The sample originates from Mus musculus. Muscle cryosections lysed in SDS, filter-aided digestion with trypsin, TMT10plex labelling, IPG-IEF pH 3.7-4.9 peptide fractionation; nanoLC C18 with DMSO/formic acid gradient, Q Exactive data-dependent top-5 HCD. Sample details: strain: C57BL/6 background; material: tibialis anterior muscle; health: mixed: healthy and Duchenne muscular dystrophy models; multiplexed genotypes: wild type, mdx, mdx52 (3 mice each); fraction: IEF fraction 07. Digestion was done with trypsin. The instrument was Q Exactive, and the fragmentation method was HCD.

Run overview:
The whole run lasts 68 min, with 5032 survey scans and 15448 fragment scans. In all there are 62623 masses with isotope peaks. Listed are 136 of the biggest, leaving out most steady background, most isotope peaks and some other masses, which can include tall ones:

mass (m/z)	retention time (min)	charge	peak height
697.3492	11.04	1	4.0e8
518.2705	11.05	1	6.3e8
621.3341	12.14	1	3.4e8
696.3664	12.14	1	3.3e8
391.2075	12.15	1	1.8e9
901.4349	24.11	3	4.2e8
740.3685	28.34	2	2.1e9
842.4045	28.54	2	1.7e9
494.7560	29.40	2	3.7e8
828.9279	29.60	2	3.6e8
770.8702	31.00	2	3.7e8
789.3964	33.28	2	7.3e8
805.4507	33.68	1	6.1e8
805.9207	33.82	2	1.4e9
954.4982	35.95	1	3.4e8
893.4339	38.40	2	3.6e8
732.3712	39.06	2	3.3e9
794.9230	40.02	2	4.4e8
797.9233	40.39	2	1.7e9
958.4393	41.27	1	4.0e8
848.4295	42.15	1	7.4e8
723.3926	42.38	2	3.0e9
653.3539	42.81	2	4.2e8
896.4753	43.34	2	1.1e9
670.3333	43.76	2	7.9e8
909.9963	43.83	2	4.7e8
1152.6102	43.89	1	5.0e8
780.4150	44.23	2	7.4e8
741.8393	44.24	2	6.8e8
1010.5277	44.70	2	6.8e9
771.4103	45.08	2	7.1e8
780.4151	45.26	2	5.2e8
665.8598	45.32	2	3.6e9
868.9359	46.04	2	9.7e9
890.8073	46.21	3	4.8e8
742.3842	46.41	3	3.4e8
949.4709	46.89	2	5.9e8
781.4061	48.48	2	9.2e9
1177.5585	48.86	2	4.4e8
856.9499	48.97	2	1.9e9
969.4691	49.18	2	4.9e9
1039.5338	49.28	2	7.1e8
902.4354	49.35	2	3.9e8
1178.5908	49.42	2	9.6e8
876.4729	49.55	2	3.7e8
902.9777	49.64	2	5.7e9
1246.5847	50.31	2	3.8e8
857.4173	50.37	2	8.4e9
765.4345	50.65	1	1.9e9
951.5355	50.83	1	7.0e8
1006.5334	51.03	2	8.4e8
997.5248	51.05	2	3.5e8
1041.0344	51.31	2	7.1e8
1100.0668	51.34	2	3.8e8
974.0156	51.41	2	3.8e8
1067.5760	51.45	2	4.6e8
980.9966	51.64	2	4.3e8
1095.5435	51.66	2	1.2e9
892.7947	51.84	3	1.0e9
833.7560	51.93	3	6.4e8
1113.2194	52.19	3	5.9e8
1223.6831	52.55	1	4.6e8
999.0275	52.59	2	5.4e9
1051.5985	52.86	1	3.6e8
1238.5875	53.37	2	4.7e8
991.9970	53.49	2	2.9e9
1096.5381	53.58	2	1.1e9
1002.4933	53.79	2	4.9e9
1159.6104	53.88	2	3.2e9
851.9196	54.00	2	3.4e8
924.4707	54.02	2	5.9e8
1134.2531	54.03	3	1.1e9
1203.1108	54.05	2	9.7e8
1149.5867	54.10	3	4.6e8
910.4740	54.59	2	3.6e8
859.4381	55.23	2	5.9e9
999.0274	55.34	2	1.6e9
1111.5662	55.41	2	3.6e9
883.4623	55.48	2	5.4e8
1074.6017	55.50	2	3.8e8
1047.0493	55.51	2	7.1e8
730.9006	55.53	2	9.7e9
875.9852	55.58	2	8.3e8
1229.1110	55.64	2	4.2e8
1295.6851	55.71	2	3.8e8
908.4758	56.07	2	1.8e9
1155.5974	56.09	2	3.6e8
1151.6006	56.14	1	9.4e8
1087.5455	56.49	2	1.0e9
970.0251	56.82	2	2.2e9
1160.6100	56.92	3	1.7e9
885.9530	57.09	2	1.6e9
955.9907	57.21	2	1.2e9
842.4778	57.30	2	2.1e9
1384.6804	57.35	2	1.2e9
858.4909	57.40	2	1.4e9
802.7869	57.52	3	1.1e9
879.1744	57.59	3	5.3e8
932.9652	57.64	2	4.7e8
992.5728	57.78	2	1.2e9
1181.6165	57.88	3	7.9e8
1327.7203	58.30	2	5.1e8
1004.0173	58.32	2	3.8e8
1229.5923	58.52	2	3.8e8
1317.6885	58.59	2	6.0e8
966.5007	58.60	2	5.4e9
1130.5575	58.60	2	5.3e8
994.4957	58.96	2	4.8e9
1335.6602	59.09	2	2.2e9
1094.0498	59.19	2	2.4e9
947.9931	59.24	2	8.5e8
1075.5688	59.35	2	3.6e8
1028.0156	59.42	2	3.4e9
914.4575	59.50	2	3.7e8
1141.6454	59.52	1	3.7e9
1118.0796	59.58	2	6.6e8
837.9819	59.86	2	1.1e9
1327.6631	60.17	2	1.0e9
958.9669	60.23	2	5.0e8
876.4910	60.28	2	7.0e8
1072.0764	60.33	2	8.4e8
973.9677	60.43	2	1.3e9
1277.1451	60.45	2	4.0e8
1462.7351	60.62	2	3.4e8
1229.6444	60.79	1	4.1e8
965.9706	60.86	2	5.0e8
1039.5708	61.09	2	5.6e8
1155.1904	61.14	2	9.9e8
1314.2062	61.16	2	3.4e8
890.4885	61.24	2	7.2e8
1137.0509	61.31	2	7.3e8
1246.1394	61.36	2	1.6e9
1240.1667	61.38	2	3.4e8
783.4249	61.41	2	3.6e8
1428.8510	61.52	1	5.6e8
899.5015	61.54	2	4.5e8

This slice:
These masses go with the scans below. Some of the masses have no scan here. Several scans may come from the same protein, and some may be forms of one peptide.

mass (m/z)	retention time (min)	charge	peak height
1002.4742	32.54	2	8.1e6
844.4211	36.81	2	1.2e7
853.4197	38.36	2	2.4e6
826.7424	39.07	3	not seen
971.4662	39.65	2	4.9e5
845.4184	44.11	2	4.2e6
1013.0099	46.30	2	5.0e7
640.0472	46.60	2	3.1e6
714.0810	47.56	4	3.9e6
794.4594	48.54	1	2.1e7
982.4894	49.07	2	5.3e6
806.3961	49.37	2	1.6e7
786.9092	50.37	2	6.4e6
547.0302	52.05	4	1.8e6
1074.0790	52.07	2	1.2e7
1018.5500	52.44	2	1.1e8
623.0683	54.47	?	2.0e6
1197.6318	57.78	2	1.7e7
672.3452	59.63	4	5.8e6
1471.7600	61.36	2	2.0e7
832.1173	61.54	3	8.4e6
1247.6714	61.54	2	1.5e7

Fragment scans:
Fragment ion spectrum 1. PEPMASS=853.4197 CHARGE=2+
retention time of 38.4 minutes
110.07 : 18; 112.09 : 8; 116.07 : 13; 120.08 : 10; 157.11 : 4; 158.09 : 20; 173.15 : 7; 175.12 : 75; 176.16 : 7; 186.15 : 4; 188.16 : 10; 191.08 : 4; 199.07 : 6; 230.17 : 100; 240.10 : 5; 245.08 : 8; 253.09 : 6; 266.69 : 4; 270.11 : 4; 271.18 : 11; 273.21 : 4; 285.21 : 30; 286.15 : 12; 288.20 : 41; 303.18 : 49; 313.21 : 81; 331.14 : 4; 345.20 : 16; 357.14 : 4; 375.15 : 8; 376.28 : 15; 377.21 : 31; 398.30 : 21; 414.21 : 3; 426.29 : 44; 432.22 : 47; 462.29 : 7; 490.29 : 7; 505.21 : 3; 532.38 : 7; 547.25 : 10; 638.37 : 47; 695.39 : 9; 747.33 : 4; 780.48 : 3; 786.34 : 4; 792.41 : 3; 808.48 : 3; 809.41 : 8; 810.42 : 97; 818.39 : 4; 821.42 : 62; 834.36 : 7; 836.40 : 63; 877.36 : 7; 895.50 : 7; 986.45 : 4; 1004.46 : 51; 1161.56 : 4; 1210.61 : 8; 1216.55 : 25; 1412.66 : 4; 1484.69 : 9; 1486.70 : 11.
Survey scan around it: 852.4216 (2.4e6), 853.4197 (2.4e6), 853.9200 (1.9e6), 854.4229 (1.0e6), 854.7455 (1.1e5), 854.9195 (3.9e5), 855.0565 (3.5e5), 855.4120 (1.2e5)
Ranking:
#1 (+229.16)-M(+15.99)LPDGLSAEDEQR (confidence 99%)
From: Mitochondrial coenzyme A diphosphatase NUDT8 (Nudt8, Q9CR24)
Marked peaks: 175.12 = y1 +R, 303.18 = y2 +Q, 432.22 = y3 +E, 547.25 = y4 +D, 747.33 = y6 +AE, 834.36 = y7 +S, 1004.46 = y9 +GL, 1216.55 = y11 +PD, 377.21 = b1 +(+229.16)-M(+15.99), 490.29 = b2 +L, 157.11 = y1-H2O, 158.09 = y1-NH3, 286.15 = y2-NH3, 414.21 = y3-H2O, 986.45 = y9-H2O, 426.29 = b2-CH4SO, 638.37 = b4-CH4SO, 695.39 = b5-CH4SO, 808.48 = b6-CH4SO, 895.50 = b7-CH4SO, 1210.61 = b10-CH4SO, 462.29 = a2, 821.42 = precursor-CH4SO^2, 270.11 = internal PDG, 112.09 = R-NH3 immonium, 230.17 = cleaved tag

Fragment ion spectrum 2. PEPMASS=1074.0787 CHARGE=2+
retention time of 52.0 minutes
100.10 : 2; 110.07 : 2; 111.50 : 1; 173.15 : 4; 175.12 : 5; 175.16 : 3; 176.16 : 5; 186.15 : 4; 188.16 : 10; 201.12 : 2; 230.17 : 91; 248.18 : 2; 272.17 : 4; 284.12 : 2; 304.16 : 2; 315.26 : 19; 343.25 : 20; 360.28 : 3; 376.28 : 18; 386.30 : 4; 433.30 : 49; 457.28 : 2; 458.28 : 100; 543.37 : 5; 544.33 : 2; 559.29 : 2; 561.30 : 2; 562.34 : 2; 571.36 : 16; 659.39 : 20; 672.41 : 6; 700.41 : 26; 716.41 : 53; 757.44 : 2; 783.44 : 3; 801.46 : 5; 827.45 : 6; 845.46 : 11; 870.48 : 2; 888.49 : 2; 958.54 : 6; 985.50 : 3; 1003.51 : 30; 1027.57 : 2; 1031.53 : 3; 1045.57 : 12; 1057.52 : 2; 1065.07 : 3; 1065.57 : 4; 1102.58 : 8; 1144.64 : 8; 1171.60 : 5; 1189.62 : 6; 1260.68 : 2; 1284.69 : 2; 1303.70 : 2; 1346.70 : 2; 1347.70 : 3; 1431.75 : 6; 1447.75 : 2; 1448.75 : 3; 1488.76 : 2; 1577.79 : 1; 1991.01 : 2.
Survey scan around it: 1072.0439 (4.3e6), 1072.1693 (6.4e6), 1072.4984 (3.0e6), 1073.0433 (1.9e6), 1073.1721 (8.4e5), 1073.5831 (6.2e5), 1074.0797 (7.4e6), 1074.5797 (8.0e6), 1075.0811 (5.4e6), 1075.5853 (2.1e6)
Ranking:
#1 (+229.16)-LDIETSDVSLEGPEGK(+229.16) (confidence 99%)
From: AHNAK nucleoprotein (Ahnak, E9Q616)
Marked peaks: 376.28 = y1 +K(+229.16), 433.30 = y2 +G, 562.34 = y3 +E, 659.39 = y4 +P, 716.41 = y5 +G, 845.46 = y6 +E, 958.54 = y7 +L, 1045.57 = y8 +S, 1144.64 = y9 +V, 1346.70 = y11 +SD, 1447.75 = y12 +T, 343.25 = b1 +(+229.16)-L, 458.28 = b2 +D, 571.36 = b3 +I, 700.41 = b4 +E, 801.46 = b5 +T, 888.49 = b6 +S, 1003.51 = b7 +D, 1102.58 = b8 +V, 1189.62 = b9 +S, 1431.75 = b11 +LE, 1488.76 = b12 +G, 544.33 = y3-H2O, 827.45 = y6-H2O, 1027.57 = y8-H2O, 783.44 = b5-H2O, 870.48 = b6-H2O, 985.50 = b7-H2O, 1171.60 = b9-H2O, 1284.69 = b10-H2O, 315.26 = a1, 543.37 = a3, 672.41 = a4, 1065.07 = precursor-H2O^2, 201.12 = internal SL, 284.12 = internal EGP, 230.17 = cleaved tag, 1065.57 = precursor-H2O^2 M+1, 1347.70 = y11 M+1, 1448.75 = y12 M+1

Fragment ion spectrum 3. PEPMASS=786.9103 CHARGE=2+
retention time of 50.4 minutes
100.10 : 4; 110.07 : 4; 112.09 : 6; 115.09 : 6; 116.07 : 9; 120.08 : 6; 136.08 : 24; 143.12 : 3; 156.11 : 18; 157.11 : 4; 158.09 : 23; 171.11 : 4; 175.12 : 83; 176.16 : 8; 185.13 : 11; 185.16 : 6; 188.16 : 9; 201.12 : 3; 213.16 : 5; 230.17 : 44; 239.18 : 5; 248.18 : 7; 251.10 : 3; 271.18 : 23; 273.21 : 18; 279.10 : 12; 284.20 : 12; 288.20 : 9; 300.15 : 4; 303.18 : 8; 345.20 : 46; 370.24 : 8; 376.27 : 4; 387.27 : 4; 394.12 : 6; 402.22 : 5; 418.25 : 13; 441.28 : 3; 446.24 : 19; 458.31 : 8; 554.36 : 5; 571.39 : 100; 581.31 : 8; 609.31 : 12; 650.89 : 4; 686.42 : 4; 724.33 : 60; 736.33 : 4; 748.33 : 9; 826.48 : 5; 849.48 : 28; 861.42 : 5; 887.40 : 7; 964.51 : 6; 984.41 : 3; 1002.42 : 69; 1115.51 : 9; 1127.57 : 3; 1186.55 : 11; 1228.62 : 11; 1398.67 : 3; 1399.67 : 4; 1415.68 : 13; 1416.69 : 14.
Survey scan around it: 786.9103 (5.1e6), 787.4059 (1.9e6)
Ranking:
#1 (+229.16)-DTYDYDIAVLR (confidence 99%)
From: Coagulation factor X (F10, O88947)
Marked peaks: 175.12 = y1 +R, 288.20 = y2 +L, 387.27 = y3 +V, 458.31 = y4 +A, 571.39 = y5 +I, 686.42 = y6 +D, 849.48 = y7 +Y, 964.51 = y8 +D, 1127.57 = y9 +Y, 1228.62 = y10 +T, 345.20 = b1 +(+229.16)-D, 446.24 = b2 +T, 609.31 = b3 +Y, 724.33 = b4 +D, 887.40 = b5 +Y, 1002.42 = b6 +D, 1115.51 = b7 +I, 1186.55 = b8 +A, 157.11 = y1-H2O, 158.09 = y1-NH3, 271.18 = y2-NH3, 370.24 = y3-NH3, 441.28 = y4-NH3, 554.36 = y5-NH3, 984.41 = b6-H2O, 418.25 = a2, 581.31 = a3, 143.12 = internal AV-CO, 171.11 = internal AV, 185.13 = internal IA, 185.16 = internal VL-CO, 213.16 = internal VL, 251.10 = internal YD-CO, 279.10 = internal YD, 284.20 = internal IAV, 300.15 = internal DIA, 394.12 = internal DYD, 112.09 = R-NH3 immonium, 136.08 = Y immonium, 230.17 = cleaved tag

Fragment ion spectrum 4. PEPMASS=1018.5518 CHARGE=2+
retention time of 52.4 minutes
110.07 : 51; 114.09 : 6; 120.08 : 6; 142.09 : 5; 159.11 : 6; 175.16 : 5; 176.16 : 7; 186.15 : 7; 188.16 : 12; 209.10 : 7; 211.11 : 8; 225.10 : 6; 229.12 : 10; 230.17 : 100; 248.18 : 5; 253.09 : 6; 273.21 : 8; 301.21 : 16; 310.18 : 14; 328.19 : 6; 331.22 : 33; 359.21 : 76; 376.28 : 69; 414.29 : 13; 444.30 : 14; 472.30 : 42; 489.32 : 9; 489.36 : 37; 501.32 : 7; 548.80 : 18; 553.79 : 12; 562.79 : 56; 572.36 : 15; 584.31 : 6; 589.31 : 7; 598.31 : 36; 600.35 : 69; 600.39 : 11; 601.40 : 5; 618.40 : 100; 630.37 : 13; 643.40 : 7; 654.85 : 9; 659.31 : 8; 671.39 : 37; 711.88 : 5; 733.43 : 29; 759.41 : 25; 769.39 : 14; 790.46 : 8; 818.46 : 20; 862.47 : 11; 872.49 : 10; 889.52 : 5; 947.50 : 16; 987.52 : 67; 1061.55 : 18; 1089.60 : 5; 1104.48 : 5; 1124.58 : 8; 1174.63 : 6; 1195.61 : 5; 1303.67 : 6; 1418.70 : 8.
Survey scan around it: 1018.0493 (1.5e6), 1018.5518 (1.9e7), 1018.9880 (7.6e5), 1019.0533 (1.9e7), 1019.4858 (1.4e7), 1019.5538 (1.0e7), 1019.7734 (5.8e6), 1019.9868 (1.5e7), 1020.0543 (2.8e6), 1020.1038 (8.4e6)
Ranking:
#1 (+229.16)-ELQAFENIEDEIK(+229.16) (confidence 99%)
From: Calsequestrin-1 (Casq1, O09165)
Marked peaks: 376.28 = y1 +K(+229.16), 489.36 = y2 +I, 618.40 = y3 +E, 733.43 = y4 +D, 862.47 = y5 +E, 1089.60 = y7 +NI, 359.21 = b1 +(+229.16)-E, 472.30 = b2 +L, 600.35 = b3 +Q, 671.39 = b4 +A, 818.46 = b5 +F, 947.50 = b6 +E, 1061.55 = b7 +N, 1174.63 = b8 +I, 1303.67 = b9 +E, 1418.70 = b10 +D, 600.39 = y3-H2O, 331.22 = a1, 444.30 = a2, 572.36 = a3, 643.40 = a4, 790.46 = a5, 120.08 = F immonium, 230.17 = cleaved tag

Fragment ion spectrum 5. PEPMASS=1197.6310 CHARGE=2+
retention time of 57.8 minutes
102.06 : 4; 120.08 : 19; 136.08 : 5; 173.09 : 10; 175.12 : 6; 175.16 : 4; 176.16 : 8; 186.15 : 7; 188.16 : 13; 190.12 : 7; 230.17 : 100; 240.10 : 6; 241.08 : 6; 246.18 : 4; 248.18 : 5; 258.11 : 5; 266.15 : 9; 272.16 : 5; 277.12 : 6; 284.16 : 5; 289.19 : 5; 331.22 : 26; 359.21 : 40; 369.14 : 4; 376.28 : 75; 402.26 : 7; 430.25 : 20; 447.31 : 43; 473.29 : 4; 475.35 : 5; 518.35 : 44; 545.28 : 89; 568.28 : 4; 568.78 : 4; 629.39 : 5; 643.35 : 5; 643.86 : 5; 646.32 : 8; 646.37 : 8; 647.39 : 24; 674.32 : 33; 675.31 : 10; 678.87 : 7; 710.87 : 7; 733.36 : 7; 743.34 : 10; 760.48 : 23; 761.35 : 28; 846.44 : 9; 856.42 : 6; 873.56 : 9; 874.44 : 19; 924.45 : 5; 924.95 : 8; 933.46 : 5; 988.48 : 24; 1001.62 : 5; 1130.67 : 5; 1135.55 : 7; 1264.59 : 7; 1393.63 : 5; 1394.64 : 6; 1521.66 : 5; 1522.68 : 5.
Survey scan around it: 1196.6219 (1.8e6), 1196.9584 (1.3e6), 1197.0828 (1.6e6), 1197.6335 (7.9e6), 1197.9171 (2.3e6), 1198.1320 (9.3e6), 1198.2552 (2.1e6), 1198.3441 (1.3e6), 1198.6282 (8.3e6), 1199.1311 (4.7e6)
Ranking:
#1 (+229.16)-EADESLNFEEQILEAAK(+229.16) (confidence 99%)
From: Talin-1 (Tln1, P26039)
Marked peaks: 376.28 = y1 +K(+229.16), 447.31 = y2 +A, 518.35 = y3 +A, 647.39 = y4 +E, 760.48 = y5 +L, 873.56 = y6 +I, 1001.62 = y7 +Q, 1130.67 = y8 +E, 359.21 = b1 +(+229.16)-E, 430.25 = b2 +A, 545.28 = b3 +D, 674.32 = b4 +E, 761.35 = b5 +S, 874.44 = b6 +L, 988.48 = b7 +N, 1135.55 = b8 +F, 1264.59 = b9 +E, 1393.63 = b10 +E, 743.34 = b5-H2O, 856.42 = b6-H2O, 331.22 = a1, 402.26 = a2, 646.32 = a4, 733.36 = a5, 846.44 = a6, 240.10 = internal EQ-H2O, 258.11 = internal EQ, 277.12 = internal FE, 102.06 = E immonium, 120.08 = F immonium, 230.17 = cleaved tag, 1394.64 = b10 M+1

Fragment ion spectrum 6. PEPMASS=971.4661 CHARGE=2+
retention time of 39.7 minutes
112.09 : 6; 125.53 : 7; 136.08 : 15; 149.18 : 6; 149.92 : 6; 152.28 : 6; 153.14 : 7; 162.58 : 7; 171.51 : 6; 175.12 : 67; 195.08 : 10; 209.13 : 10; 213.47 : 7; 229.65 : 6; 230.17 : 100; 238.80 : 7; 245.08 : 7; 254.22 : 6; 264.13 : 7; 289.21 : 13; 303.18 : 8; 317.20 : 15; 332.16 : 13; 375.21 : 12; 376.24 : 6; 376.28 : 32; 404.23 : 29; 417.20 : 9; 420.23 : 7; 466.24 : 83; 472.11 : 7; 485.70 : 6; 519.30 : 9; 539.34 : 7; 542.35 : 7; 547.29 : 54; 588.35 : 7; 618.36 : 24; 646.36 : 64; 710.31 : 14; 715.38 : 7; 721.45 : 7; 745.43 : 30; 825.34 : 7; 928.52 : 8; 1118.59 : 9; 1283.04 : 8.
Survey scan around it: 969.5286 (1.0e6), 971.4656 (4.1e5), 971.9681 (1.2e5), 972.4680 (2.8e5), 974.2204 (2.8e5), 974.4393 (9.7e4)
Ranking:
#1 (+229.16)-SSE(+14.02)VVLSGDDEDYQR (confidence 90%)
From: AHNAK nucleoprotein (Ahnak, E9Q616)
Marked peaks: 175.12 = y1 +R, 303.18 = y2 +Q, 466.24 = y3 +Y, 710.31 = y5 +ED, 825.34 = y6 +D, 317.20 = b1 +(+229.16)-S, 404.23 = b2 +S, 547.29 = b3 +E(+14.02), 646.36 = b4 +V, 745.43 = b5 +V, 289.21 = a1, 376.24 = a2, 519.30 = a3, 618.36 = a4, 245.08 = internal DE, 112.09 = R-NH3 immonium, 136.08 = Y immonium, 230.17 = cleaved tag

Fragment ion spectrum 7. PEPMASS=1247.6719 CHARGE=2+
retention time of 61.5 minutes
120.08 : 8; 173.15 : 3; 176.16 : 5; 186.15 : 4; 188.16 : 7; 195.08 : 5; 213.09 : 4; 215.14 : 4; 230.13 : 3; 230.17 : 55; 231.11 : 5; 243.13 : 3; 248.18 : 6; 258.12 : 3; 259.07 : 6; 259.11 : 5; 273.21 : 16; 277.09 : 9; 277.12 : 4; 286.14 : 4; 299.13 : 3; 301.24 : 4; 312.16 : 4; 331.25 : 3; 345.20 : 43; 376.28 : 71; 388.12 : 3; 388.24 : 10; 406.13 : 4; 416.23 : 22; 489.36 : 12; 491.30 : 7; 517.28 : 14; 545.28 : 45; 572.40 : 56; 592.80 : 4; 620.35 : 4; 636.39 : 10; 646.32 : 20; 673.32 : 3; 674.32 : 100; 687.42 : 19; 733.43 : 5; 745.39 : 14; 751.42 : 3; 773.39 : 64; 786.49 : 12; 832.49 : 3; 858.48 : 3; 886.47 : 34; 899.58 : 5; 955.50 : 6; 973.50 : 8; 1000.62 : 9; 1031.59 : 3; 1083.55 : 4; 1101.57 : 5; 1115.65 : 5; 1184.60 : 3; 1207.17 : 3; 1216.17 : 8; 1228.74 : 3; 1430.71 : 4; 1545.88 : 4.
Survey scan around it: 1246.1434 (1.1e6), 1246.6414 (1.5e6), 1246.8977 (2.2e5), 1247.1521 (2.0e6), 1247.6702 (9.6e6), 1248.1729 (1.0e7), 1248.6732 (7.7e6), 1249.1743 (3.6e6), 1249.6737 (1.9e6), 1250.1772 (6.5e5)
Ranking:
#1 (+229.16)-DAEEVISQTIDTIVDM(+15.99)IK(+229.16) (confidence 99%)
From: Collagen alpha-1(VI) chain (Col6a1, Q04857)
Marked peaks: 376.28 = y1 +K(+229.16), 489.36 = y2 +I, 636.39 = y3 +M(+15.99), 751.42 = y4 +D, 345.20 = b1 +(+229.16)-D, 416.23 = b2 +A, 545.28 = b3 +E, 674.32 = b4 +E, 773.39 = b5 +V, 886.47 = b6 +I, 973.50 = b7 +S, 1101.57 = b8 +Q, 1430.71 = b11 +TID, 572.40 = y3-CH4SO, 687.42 = y4-CH4SO, 786.49 = y5-CH4SO, 899.58 = y6-CH4SO, 1000.62 = y7-CH4SO, 1115.65 = y8-CH4SO, 1228.74 = y9-CH4SO, 955.50 = b7-H2O, 1083.55 = b8-H2O, 1184.60 = b9-H2O, 388.24 = a2, 517.28 = a3, 646.32 = a4, 745.39 = a5, 858.48 = a6, 215.14 = internal TI, 230.17 = cleaved tag

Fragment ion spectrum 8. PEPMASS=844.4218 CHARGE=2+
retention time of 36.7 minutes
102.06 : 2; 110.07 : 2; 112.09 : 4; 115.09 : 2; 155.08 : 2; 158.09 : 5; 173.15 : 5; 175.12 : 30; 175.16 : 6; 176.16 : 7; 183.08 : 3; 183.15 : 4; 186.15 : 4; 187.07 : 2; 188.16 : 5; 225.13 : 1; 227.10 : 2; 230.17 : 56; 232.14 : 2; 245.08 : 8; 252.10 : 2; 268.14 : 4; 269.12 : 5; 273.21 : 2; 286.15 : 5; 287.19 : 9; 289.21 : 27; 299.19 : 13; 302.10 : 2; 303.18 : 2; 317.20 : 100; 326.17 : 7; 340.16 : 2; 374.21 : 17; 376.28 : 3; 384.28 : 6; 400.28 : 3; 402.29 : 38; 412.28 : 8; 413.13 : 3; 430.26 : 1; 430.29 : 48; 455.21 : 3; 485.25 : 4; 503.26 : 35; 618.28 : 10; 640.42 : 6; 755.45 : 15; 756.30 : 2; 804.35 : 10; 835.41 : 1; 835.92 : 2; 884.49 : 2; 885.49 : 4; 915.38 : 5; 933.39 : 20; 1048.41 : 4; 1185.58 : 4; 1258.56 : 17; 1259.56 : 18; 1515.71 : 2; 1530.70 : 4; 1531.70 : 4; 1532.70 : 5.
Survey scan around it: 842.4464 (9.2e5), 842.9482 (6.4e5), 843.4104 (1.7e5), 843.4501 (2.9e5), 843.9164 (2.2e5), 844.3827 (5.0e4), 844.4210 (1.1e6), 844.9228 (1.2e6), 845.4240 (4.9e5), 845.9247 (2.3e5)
Ranking:
#1 (+229.16)-SIPLDEGEDEAQR (confidence 99%)
From: Cytoplasmic dynein 1 heavy chain 1 (Dync1h1, Q9JHU4)
Marked peaks: 175.12 = y1 +R, 303.18 = y2 +Q, 374.21 = y3 +A, 503.26 = y4 +E, 618.28 = y5 +D, 804.35 = y7 +GE, 933.39 = y8 +E, 1048.41 = y9 +D, 1258.56 = y11 +PL, 317.20 = b1 +(+229.16)-S, 430.29 = b2 +I, 640.42 = b4 +PL, 755.45 = b5 +D, 884.49 = b6 +E, 1185.58 = b9 +GED, 158.09 = y1-NH3, 286.15 = y2-NH3, 485.25 = y4-H2O, 915.38 = y8-H2O, 412.28 = b2-H2O, 289.21 = a1, 402.29 = a2, 835.41 = precursor-H2O^2, 187.07 = internal EG, 245.08 = internal DE, 302.10 = internal DEG, 326.17 = internal PLD, 455.21 = internal PLDE, 102.06 = E immonium, 112.09 = R-NH3 immonium, 230.17 = cleaved tag, 835.92 = precursor-H2O^2 M+1, 1259.56 = y11 M+1

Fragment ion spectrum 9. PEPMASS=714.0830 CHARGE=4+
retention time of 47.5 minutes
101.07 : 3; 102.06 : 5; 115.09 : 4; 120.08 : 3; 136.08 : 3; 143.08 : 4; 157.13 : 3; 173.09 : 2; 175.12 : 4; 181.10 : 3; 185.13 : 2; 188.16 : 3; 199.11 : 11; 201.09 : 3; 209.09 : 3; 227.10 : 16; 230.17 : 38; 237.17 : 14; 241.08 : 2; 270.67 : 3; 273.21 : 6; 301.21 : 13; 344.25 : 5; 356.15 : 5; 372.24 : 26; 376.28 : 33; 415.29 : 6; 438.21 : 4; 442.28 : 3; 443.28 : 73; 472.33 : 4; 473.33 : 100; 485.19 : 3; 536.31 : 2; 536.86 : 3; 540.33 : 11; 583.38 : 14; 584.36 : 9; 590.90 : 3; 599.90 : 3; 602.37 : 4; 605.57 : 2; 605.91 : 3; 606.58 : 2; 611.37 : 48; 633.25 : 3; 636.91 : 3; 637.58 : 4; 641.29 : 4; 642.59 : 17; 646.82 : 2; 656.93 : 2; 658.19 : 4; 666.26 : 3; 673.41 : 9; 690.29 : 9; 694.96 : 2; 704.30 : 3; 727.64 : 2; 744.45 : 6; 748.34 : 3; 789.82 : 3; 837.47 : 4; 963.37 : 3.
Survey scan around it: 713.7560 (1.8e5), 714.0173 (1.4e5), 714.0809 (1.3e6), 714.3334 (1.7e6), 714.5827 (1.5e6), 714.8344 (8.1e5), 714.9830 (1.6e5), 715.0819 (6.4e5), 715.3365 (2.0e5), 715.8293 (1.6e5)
Ranking:
#1 (+229.16)-AAAPAPEEEMDEC(+57.02)EQALAAEPK(+229.16) and a potassium ion in place of a proton (+37.956 Da), position not fixed by the fragments (confidence 90%)
From: Elongation factor 1-gamma (Eef1g, Q9D8N0)
Marked peaks: 376.28 = y1 +K(+229.16), 473.33 = y2 +P, 237.17 = y2^2, 602.37 = y3 +E, 673.41 = y4 +A, 744.45 = y5 +A, 301.21 = b1 +(+229.16)-A, 372.24 = b2 +A, 443.28 = b3 +A, 540.33 = b4 +P, 611.37 = b5 +A, 837.47 = b7 +PE, 584.36 = y3-H2O, 748.34 = y11-NH3^2, 273.21 = a1, 344.25 = a2, 415.29 = a3, 583.38 = a5, 115.09 = internal AA-CO, 143.08 = internal AA, 157.13 = internal AL-CO, 173.09 = internal AE-CO, 185.13 = internal AL, 199.11 = internal PE-CO, 201.09 = internal AE, 209.09 = internal PE-H2O, 227.10 = internal PE, 356.15 = internal PEE, 485.19 = internal PEEE, 101.07 = Q immonium, 102.06 = E immonium, 230.17 = cleaved tag

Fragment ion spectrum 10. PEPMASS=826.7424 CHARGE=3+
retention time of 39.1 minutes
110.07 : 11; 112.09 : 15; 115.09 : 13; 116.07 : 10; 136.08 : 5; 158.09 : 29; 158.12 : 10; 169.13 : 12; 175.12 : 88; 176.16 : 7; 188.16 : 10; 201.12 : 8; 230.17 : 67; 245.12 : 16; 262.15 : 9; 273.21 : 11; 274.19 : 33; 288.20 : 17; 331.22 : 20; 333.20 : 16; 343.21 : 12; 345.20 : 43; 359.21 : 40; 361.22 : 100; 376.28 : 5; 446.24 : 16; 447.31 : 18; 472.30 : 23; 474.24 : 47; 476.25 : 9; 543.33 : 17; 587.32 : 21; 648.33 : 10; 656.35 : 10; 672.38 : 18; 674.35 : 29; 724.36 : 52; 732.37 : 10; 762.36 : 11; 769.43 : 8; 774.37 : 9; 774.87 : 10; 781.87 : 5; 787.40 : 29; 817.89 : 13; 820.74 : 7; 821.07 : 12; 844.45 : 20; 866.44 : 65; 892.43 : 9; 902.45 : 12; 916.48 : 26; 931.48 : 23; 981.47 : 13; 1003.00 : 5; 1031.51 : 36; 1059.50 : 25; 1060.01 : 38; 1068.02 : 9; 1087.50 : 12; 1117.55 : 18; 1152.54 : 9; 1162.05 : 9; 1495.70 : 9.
Ranking:
#1 (+229.16)-DELSLEDSSRGESPVTADVSR (confidence 99%)
From: Stromal interaction molecule 2 (Stim2, P83093)
Marked peaks: 175.12 = y1 +R, 262.15 = y2 +S, 361.22 = y3 +V, 476.25 = y4 +D, 648.33 = y6 +TA, 844.45 = y8 +PV, 931.48 = y9 +S, 1117.55 = y11 +GE, 724.36 = y14^2 +SSR, 781.87 = y15^2 +D, 1003.00 = y19^2, 345.20 = b1 +(+229.16)-D, 474.24 = b2 +E, 587.32 = b3 +L, 674.35 = b4 +S, 916.48 = b6 +LE, 1031.51 = b7 +D, 774.37 = b12^2, 817.89 = b13^2 +S, 1059.50 = b18^2, 158.09 = y1-NH3, 245.12 = y2-NH3, 343.21 = y3-H2O, 656.35 = b4-H2O, 769.43 = b5-H2O, 446.24 = a2, 820.74 = precursor-H2O^3, 821.07 = precursor-NH3^3, 201.12 = internal LS, 112.09 = R-NH3 immonium, 230.17 = cleaved tag, 774.87 = b12^2 M+1, 1060.01 = b18^2 M+1
Further peaks fit a co-eluting peptide: (+229.16)-ELAEDGYSGVEVR [z=2] - 274.19 = y2, 472.30 = b2, 543.33 = b3, 672.38 = b4, 866.44 = y8, 981.47 = y9

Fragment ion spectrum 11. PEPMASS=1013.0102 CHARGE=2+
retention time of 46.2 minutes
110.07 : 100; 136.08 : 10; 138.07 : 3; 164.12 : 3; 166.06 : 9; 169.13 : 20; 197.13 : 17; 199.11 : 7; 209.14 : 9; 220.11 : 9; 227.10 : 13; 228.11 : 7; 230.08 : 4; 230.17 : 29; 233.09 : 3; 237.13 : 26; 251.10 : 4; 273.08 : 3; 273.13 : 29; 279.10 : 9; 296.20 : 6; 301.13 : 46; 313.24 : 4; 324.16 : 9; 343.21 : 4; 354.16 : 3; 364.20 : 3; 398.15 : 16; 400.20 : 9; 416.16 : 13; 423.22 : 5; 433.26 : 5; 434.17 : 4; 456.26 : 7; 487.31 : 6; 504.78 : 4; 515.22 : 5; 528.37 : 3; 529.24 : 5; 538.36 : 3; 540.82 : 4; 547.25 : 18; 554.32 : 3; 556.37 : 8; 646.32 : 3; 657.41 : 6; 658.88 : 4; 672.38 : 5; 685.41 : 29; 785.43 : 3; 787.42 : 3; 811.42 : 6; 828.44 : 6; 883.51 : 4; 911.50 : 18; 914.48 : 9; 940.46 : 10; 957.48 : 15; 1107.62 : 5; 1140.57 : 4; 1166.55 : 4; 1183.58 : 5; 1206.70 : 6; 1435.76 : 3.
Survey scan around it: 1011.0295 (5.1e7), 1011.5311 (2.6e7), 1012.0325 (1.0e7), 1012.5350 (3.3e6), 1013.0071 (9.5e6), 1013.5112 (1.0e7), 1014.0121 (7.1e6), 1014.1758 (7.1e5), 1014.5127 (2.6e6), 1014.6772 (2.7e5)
Ranking:
#1 (+229.16)-GDPTK(+100.02)EPEPVVHYDI (confidence 40%)
From: NADH dehydrogenase [ubiquinone] 1 beta subcomplex subunit 8, mitochondrial (Ndufb8, Q9D6J5), if the peptide is right
Marked peaks: 547.25 = y4, 646.32 = y5 +V, 828.44 = b5, 957.48 = b6 +E, 1183.58 = b8 +PE, 529.24 = y4-H2O, 811.42 = b5-NH3, 940.46 = b6-NH3, 1166.55 = b8-NH3, 110.07 = H immonium, 136.08 = Y immonium, 230.17 = cleaved tag

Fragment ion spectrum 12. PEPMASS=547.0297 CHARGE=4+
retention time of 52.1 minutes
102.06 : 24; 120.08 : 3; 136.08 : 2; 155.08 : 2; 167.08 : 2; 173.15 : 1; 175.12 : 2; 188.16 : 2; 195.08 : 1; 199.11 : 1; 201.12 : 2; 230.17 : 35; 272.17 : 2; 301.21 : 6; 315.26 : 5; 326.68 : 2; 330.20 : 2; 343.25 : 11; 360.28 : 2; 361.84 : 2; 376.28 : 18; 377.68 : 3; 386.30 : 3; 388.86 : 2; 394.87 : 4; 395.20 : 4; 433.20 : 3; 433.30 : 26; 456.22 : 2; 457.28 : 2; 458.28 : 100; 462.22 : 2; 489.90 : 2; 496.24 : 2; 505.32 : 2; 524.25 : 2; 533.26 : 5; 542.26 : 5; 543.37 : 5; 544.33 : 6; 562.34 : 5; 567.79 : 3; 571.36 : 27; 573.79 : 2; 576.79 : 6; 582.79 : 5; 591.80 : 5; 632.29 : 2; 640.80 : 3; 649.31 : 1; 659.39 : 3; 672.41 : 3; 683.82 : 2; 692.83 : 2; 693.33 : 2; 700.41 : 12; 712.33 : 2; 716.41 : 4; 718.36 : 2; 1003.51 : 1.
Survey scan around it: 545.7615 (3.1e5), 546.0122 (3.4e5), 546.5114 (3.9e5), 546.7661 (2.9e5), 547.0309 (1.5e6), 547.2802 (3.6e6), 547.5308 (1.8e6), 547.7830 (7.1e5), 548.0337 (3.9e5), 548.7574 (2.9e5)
Against scan 2, this peptide measures about 37.95 Da heavier. The peaks in common include that scan's b3, b4, b7, y1, y2, y3, y4 and y5.
Ranking:
#1 (+229.16)-LDIETSDVSLEGPEGK(+229.16) plus a calcium ion in place of two protons (+37.947 Da), site not determined (confidence 90%)
From: AHNAK nucleoprotein (Ahnak, E9Q616)
Marked peaks: 376.28 = y1 +K(+229.16), 433.30 = y2 +G, 562.34 = y3 +E, 659.39 = y4 +P, 330.20 = y4^2, 716.41 = y5 +G, 542.26 = y8^2 +SLE(+37.95), 591.80 = y9^2 +V, 649.31 = y10^2 +D, 692.83 = y11^2 +S, 343.25 = b1 +(+229.16)-L, 458.28 = b2 +D, 571.36 = b3 +I, 700.41 = b4 +E, 1003.51 = b7 +TSD, 544.33 = y3-H2O, 433.20 = y6-H2O^2, 533.26 = y8-H2O^2, 582.79 = y9-H2O^2, 640.80 = y10-NH3^2, 683.82 = y11-H2O^2, 315.26 = a1, 543.37 = a3, 672.41 = a4, 155.08 = internal GP, 201.12 = internal SL, 102.06 = E immonium, 230.17 = cleaved tag, 693.33 = y11^2 M+1

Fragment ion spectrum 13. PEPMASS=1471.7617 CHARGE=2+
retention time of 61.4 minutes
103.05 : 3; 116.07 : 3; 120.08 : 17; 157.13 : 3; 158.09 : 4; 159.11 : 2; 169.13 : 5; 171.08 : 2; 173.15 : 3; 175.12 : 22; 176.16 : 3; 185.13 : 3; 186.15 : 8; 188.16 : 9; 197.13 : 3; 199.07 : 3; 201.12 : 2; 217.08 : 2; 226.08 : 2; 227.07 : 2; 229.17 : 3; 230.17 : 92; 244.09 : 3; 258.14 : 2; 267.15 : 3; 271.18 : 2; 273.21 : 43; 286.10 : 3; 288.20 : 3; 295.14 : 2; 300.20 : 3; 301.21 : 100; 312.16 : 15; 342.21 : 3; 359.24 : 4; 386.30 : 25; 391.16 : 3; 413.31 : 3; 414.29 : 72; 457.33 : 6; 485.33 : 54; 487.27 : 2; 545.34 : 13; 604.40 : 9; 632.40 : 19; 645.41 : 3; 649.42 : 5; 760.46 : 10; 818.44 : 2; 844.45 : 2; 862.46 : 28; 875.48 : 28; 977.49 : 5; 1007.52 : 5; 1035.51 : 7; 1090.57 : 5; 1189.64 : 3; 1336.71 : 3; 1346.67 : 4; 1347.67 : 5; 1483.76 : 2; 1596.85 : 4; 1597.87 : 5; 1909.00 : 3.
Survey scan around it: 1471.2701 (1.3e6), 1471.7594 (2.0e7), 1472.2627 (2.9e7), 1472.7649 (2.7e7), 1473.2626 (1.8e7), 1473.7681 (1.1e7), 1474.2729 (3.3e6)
Ranking:
#1 (+229.16)-AIAFQDC(+57.02)PVDLFFVLDTSESVALR (confidence 99%)
From: Collagen alpha-1(VI) chain (Col6a1, Q04857)
Marked peaks: 175.12 = y1 +R, 288.20 = y2 +L, 359.24 = y3 +A, 545.34 = y5 +SV, 862.46 = y8 +TSE, 977.49 = y9 +D, 1090.57 = y10 +L, 1189.64 = y11 +V, 1336.71 = y12 +F, 1596.85 = y14 +LF, 301.21 = b1 +(+229.16)-A, 414.29 = b2 +I, 485.33 = b3 +A, 632.40 = b4 +F, 760.46 = b5 +Q, 875.48 = b6 +D, 1035.51 = b7 +C(+57.02), 1346.67 = b10 +PVD, 158.09 = y1-NH3, 271.18 = y2-NH3, 342.21 = y3-NH3, 844.45 = y8-H2O, 273.21 = a1, 386.30 = a2, 457.33 = a3, 604.40 = a4, 1007.52 = a7, 157.13 = internal IA-CO, 169.13 = internal PV-CO, 185.13 = internal IA, 197.13 = internal PV, 199.07 = internal DT-H2O, 217.08 = internal DT, 244.09 = internal QD, 258.14 = internal SVA, 267.15 = internal FF-CO, 295.14 = internal FF, 312.16 = internal PVD, 391.16 = internal FQD, 120.08 = F immonium, 230.17 = cleaved tag, 1347.67 = b10 M+1, 1597.87 = y14 M+1

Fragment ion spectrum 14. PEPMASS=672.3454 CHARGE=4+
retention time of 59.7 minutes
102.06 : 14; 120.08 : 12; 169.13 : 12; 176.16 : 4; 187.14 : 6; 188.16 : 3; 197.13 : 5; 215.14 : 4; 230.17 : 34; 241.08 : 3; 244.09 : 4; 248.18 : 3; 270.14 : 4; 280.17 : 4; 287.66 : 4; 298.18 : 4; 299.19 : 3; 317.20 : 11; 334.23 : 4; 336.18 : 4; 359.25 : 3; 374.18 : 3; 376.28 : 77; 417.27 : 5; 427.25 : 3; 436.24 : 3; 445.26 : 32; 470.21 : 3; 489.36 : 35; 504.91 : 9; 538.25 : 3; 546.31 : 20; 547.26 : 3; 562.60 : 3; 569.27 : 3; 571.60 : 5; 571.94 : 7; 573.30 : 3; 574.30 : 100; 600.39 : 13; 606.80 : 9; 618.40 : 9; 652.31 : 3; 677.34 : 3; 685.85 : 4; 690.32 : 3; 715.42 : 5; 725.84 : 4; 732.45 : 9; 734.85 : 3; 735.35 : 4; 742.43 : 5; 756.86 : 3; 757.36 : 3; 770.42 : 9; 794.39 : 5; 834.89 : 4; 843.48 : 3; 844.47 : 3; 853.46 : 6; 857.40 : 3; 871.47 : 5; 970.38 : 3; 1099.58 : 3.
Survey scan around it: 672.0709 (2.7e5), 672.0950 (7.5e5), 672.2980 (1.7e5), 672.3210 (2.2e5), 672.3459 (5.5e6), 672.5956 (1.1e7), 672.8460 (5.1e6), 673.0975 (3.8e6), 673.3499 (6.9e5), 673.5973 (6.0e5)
Ranking:
#1 (+229.16)-SQEPVTLDFLDAELENEIK(+229.16) with a calcium ion in place of two protons (+37.947 Da) (unlocalised) (confidence 90%)
From: Voltage-dependent calcium channel subunit alpha-2/delta-1 (Cacna2d1, O08532)
Marked peaks: 376.28 = y1 +K(+229.16), 489.36 = y2 +I, 618.40 = y3 +E, 732.45 = y4 +N, 794.39 = y11^2, 317.20 = b1 +(+229.16)-S, 445.26 = b2 +Q, 574.30 = b3 +E, 770.42 = b5 +PV, 871.47 = b6 +T, 1099.58 = b8 +LD, 359.25 = y1-NH3, 600.39 = y3-H2O, 715.42 = y4-NH3, 843.48 = y5-H2O, 427.25 = b2-H2O, 853.46 = b6-H2O, 417.27 = a2, 546.31 = a3, 742.43 = a5, 169.13 = internal PV-CO, 187.14 = internal TL-CO, 197.13 = internal PV, 215.14 = internal TL, 244.09 = internal EN, 280.17 = internal PVT-H2O, 298.18 = internal PVT, 102.06 = E immonium, 120.08 = F immonium, 230.17 = cleaved tag

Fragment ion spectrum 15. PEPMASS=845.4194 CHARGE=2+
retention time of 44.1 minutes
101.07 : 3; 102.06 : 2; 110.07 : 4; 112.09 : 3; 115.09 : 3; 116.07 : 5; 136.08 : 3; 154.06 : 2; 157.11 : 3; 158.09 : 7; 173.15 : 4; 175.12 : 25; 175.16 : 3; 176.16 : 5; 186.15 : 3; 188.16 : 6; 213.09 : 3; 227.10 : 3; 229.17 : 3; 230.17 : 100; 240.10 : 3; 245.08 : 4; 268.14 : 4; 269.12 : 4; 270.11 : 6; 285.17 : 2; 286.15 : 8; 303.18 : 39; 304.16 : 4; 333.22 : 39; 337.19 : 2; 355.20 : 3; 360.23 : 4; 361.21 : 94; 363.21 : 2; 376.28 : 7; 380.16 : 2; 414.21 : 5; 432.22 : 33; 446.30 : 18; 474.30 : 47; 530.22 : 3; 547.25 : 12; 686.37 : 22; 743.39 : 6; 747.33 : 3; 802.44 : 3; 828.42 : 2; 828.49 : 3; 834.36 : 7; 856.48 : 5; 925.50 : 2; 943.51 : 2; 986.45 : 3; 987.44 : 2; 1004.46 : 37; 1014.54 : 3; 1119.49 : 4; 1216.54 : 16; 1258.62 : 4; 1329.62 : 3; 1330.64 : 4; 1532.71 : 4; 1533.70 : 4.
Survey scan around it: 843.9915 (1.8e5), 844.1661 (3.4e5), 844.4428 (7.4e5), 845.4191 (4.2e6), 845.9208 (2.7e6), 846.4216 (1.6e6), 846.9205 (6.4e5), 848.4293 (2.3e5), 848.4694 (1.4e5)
Relative to scan 1, this peptide measures about 16.00 Da lighter. The peaks in common include scan 1's y1, y2, y3, y4, y6, y7, y9 and y11. Shifted by that mass: that scan's b1 to 361.21, b2 to 474.30.
Ranking:
#1 (+229.16)-MLPDGLSAEDEQR (confidence 99%)
From: Mitochondrial coenzyme A diphosphatase NUDT8 (Nudt8, Q9CR24)
Marked peaks: 175.12 = y1 +R, 303.18 = y2 +Q, 432.22 = y3 +E, 547.25 = y4 +D, 747.33 = y6 +AE, 834.36 = y7 +S, 1004.46 = y9 +GL, 1119.49 = y10 +D, 1216.54 = y11 +P, 1329.62 = y12 +L, 361.21 = b1 +(+229.16)-M, 474.30 = b2 +L, 686.37 = b4 +PD, 743.39 = b5 +G, 856.48 = b6 +L, 943.51 = b7 +S, 1014.54 = b8 +A, 1258.62 = b10 +ED, 157.11 = y1-H2O, 158.09 = y1-NH3, 285.17 = y2-H2O, 286.15 = y2-NH3, 414.21 = y3-H2O, 530.22 = y4-NH3, 986.45 = y9-H2O, 987.44 = y9-NH3, 925.50 = b7-H2O, 333.22 = a1, 446.30 = a2, 828.49 = a6, 213.09 = internal PD, 245.08 = internal ED, 270.11 = internal PDG, 101.07 = Q immonium, 102.06 = E immonium, 112.09 = R-NH3 immonium, 230.17 = cleaved tag, 1330.64 = y12 M+1

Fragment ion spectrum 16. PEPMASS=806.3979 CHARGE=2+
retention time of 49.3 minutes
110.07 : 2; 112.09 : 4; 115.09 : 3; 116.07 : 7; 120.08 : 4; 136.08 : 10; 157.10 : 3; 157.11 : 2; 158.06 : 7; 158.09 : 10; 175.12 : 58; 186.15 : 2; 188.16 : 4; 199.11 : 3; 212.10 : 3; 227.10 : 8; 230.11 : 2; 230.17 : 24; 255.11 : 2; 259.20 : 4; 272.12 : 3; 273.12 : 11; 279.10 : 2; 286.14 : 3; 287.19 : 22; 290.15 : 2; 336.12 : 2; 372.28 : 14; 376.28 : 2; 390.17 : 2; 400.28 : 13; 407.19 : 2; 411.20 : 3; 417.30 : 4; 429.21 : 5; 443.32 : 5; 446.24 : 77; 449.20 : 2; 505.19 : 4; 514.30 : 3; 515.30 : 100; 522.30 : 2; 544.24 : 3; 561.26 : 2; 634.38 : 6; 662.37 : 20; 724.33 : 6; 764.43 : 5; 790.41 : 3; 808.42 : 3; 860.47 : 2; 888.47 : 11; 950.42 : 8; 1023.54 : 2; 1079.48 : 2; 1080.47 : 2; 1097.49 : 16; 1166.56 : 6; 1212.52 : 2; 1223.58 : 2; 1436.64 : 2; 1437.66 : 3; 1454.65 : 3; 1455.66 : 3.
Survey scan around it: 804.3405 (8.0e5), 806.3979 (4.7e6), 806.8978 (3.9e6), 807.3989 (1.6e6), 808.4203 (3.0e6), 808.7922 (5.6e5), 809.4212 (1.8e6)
Ranking:
#1 (+229.16)-GLDFPEYDGVDR (confidence 99%)
From: Calsequestrin-1 (Casq1, O09165)
Marked peaks: 175.12 = y1 +R, 290.15 = y2 +D, 446.24 = y4 +GV, 561.26 = y5 +D, 724.33 = y6 +Y, 950.42 = y8 +PE, 1097.49 = y9 +F, 1212.52 = y10 +D, 287.19 = b1 +(+229.16)-G, 400.28 = b2 +L, 515.30 = b3 +D, 662.37 = b4 +F, 888.47 = b6 +PE, 1166.56 = b8 +YD, 1223.58 = b9 +G, 1437.66 = b11 +VD, 157.11 = y1-H2O, 158.09 = y1-NH3, 273.12 = y2-NH3, 429.21 = y4-NH3, 544.24 = y5-NH3, 1079.48 = y9-H2O, 1080.47 = y9-NH3, 259.20 = a1, 372.28 = a2, 634.38 = a4, 860.47 = a6, 157.10 = internal GV, 199.11 = internal PE-CO, 227.10 = internal PE, 272.12 = internal DGV, 279.10 = internal YD, 336.12 = internal YDG, 390.17 = internal PEY, 505.19 = internal PEYD, 112.09 = R-NH3 immonium, 120.08 = F immonium, 136.08 = Y immonium, 230.17 = cleaved tag

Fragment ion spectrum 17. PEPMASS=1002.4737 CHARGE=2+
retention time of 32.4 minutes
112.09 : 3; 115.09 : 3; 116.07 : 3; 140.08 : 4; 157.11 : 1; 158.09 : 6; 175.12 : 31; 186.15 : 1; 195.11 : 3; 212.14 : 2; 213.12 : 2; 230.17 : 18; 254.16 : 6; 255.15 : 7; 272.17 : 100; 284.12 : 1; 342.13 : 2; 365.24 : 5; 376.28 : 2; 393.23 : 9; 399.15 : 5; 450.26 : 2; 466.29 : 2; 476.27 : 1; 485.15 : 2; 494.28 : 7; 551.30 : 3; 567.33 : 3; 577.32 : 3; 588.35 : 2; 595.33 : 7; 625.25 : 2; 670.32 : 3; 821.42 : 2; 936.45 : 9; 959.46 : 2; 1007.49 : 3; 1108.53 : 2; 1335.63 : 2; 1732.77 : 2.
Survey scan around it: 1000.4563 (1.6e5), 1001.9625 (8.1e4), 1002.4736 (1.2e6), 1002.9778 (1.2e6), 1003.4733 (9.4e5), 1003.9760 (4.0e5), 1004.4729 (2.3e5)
Ranking:
#1 (+229.16)-YTTPEDATPEPGEDPR (confidence 99%)
From: Guanine nucleotide-binding protein G(s) subunit alpha isoforms XLas (Gnas, Q6R0H7)
Marked peaks: 175.12 = y1 +R, 272.17 = y2 +P, 670.32 = y6, 393.23 = b1 +(+229.16)-Y, 494.28 = b2 +T, 595.33 = b3 +T, 821.42 = b5 +PE, 936.45 = b6 +D, 1007.49 = b7 +A, 1108.53 = b8 +T, 1732.77 = b14, 157.11 = y1-H2O, 158.09 = y1-NH3, 254.16 = y2-H2O, 255.15 = y2-NH3, 476.27 = b2-H2O, 577.32 = b3-H2O, 365.24 = a1, 466.29 = a2, 567.33 = a3, 284.12 = internal EPG, 342.13 = internal PED, 399.15 = internal PGED, 625.25 = internal PEPGED, 112.09 = R-NH3 immonium, 230.17 = cleaved tag

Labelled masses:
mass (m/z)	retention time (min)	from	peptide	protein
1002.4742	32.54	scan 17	(+229.16)-YTTPEDATPEPGEDPR	Gnas
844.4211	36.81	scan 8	(+229.16)-SIPLDEGEDEAQR	Dync1h1
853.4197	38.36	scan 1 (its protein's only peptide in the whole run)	(+229.16)-M(+15.99)LPDGLSAEDEQR	Nudt8 (rests on one peptide)
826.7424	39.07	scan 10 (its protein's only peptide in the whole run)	(+229.16)-DELSLEDSSRGESPVTADVSR	Stim2 (rests on one peptide)
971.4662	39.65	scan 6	(+229.16)-SSE(+14.02)VVLSGDDEDYQR	Ahnak
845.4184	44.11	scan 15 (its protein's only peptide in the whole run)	(+229.16)-MLPDGLSAEDEQR	Nudt8 (rests on one peptide)
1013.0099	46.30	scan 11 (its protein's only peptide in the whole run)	(+229.16)-GDPTK(+100.02)EPEPVVHYDI (only a guess)	Ndufb8, if the peptide is right (rests on one peptide)
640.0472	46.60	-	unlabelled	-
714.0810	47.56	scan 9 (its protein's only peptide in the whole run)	(+229.16)-AAAPAPEEEMDEC(+57.02)EQALAAEPK(+229.16) with a potassium ion in place of a proton (+37.956 Da); the site is not settled	Eef1g (rests on one peptide)
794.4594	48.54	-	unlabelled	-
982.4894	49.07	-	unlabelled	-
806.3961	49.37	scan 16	(+229.16)-GLDFPEYDGVDR	Casq1
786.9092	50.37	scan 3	(+229.16)-DTYDYDIAVLR	F10
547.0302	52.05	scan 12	(+229.16)-LDIETSDVSLEGPEGK(+229.16) with a calcium ion in place of two protons (+37.947 Da); the site is not settled	Ahnak
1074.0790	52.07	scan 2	(+229.16)-LDIETSDVSLEGPEGK(+229.16)	Ahnak
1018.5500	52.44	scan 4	(+229.16)-ELQAFENIEDEIK(+229.16)	Casq1
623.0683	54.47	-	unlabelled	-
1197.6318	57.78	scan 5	(+229.16)-EADESLNFEEQILEAAK(+229.16)	Tln1
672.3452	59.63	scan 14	(+229.16)-SQEPVTLDFLDAELENEIK(+229.16) + a calcium ion in place of two protons (+37.947 Da) (site open)	Cacna2d1
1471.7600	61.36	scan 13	(+229.16)-AIAFQDC(+57.02)PVDLFFVLDTSESVALR	Col6a1
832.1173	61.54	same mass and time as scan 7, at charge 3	(+229.16)-DAEEVISQTIDTIVDM(+15.99)IK(+229.16)	Col6a1
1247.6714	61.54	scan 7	(+229.16)-DAEEVISQTIDTIVDM(+15.99)IK(+229.16)	Col6a1

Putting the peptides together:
- Scans 2, 6 and 12: 2 peptides of AHNAK nucleoprotein (Ahnak, E9Q616). These scans cover residues 110-124 and 1161-1176 of its 5656 residues.
- Scans 4 and 16: 2 peptides of Calsequestrin-1 (Casq1, O09165). These scans cover residues 37-48 and 169-181 of its 405 residues.
- Scans 7 and 13: 2 peptides of Collagen alpha-1(VI) chain (Col6a1, Q04857). These scans cover residues 27-50 and 222-239 of its 1025 residues.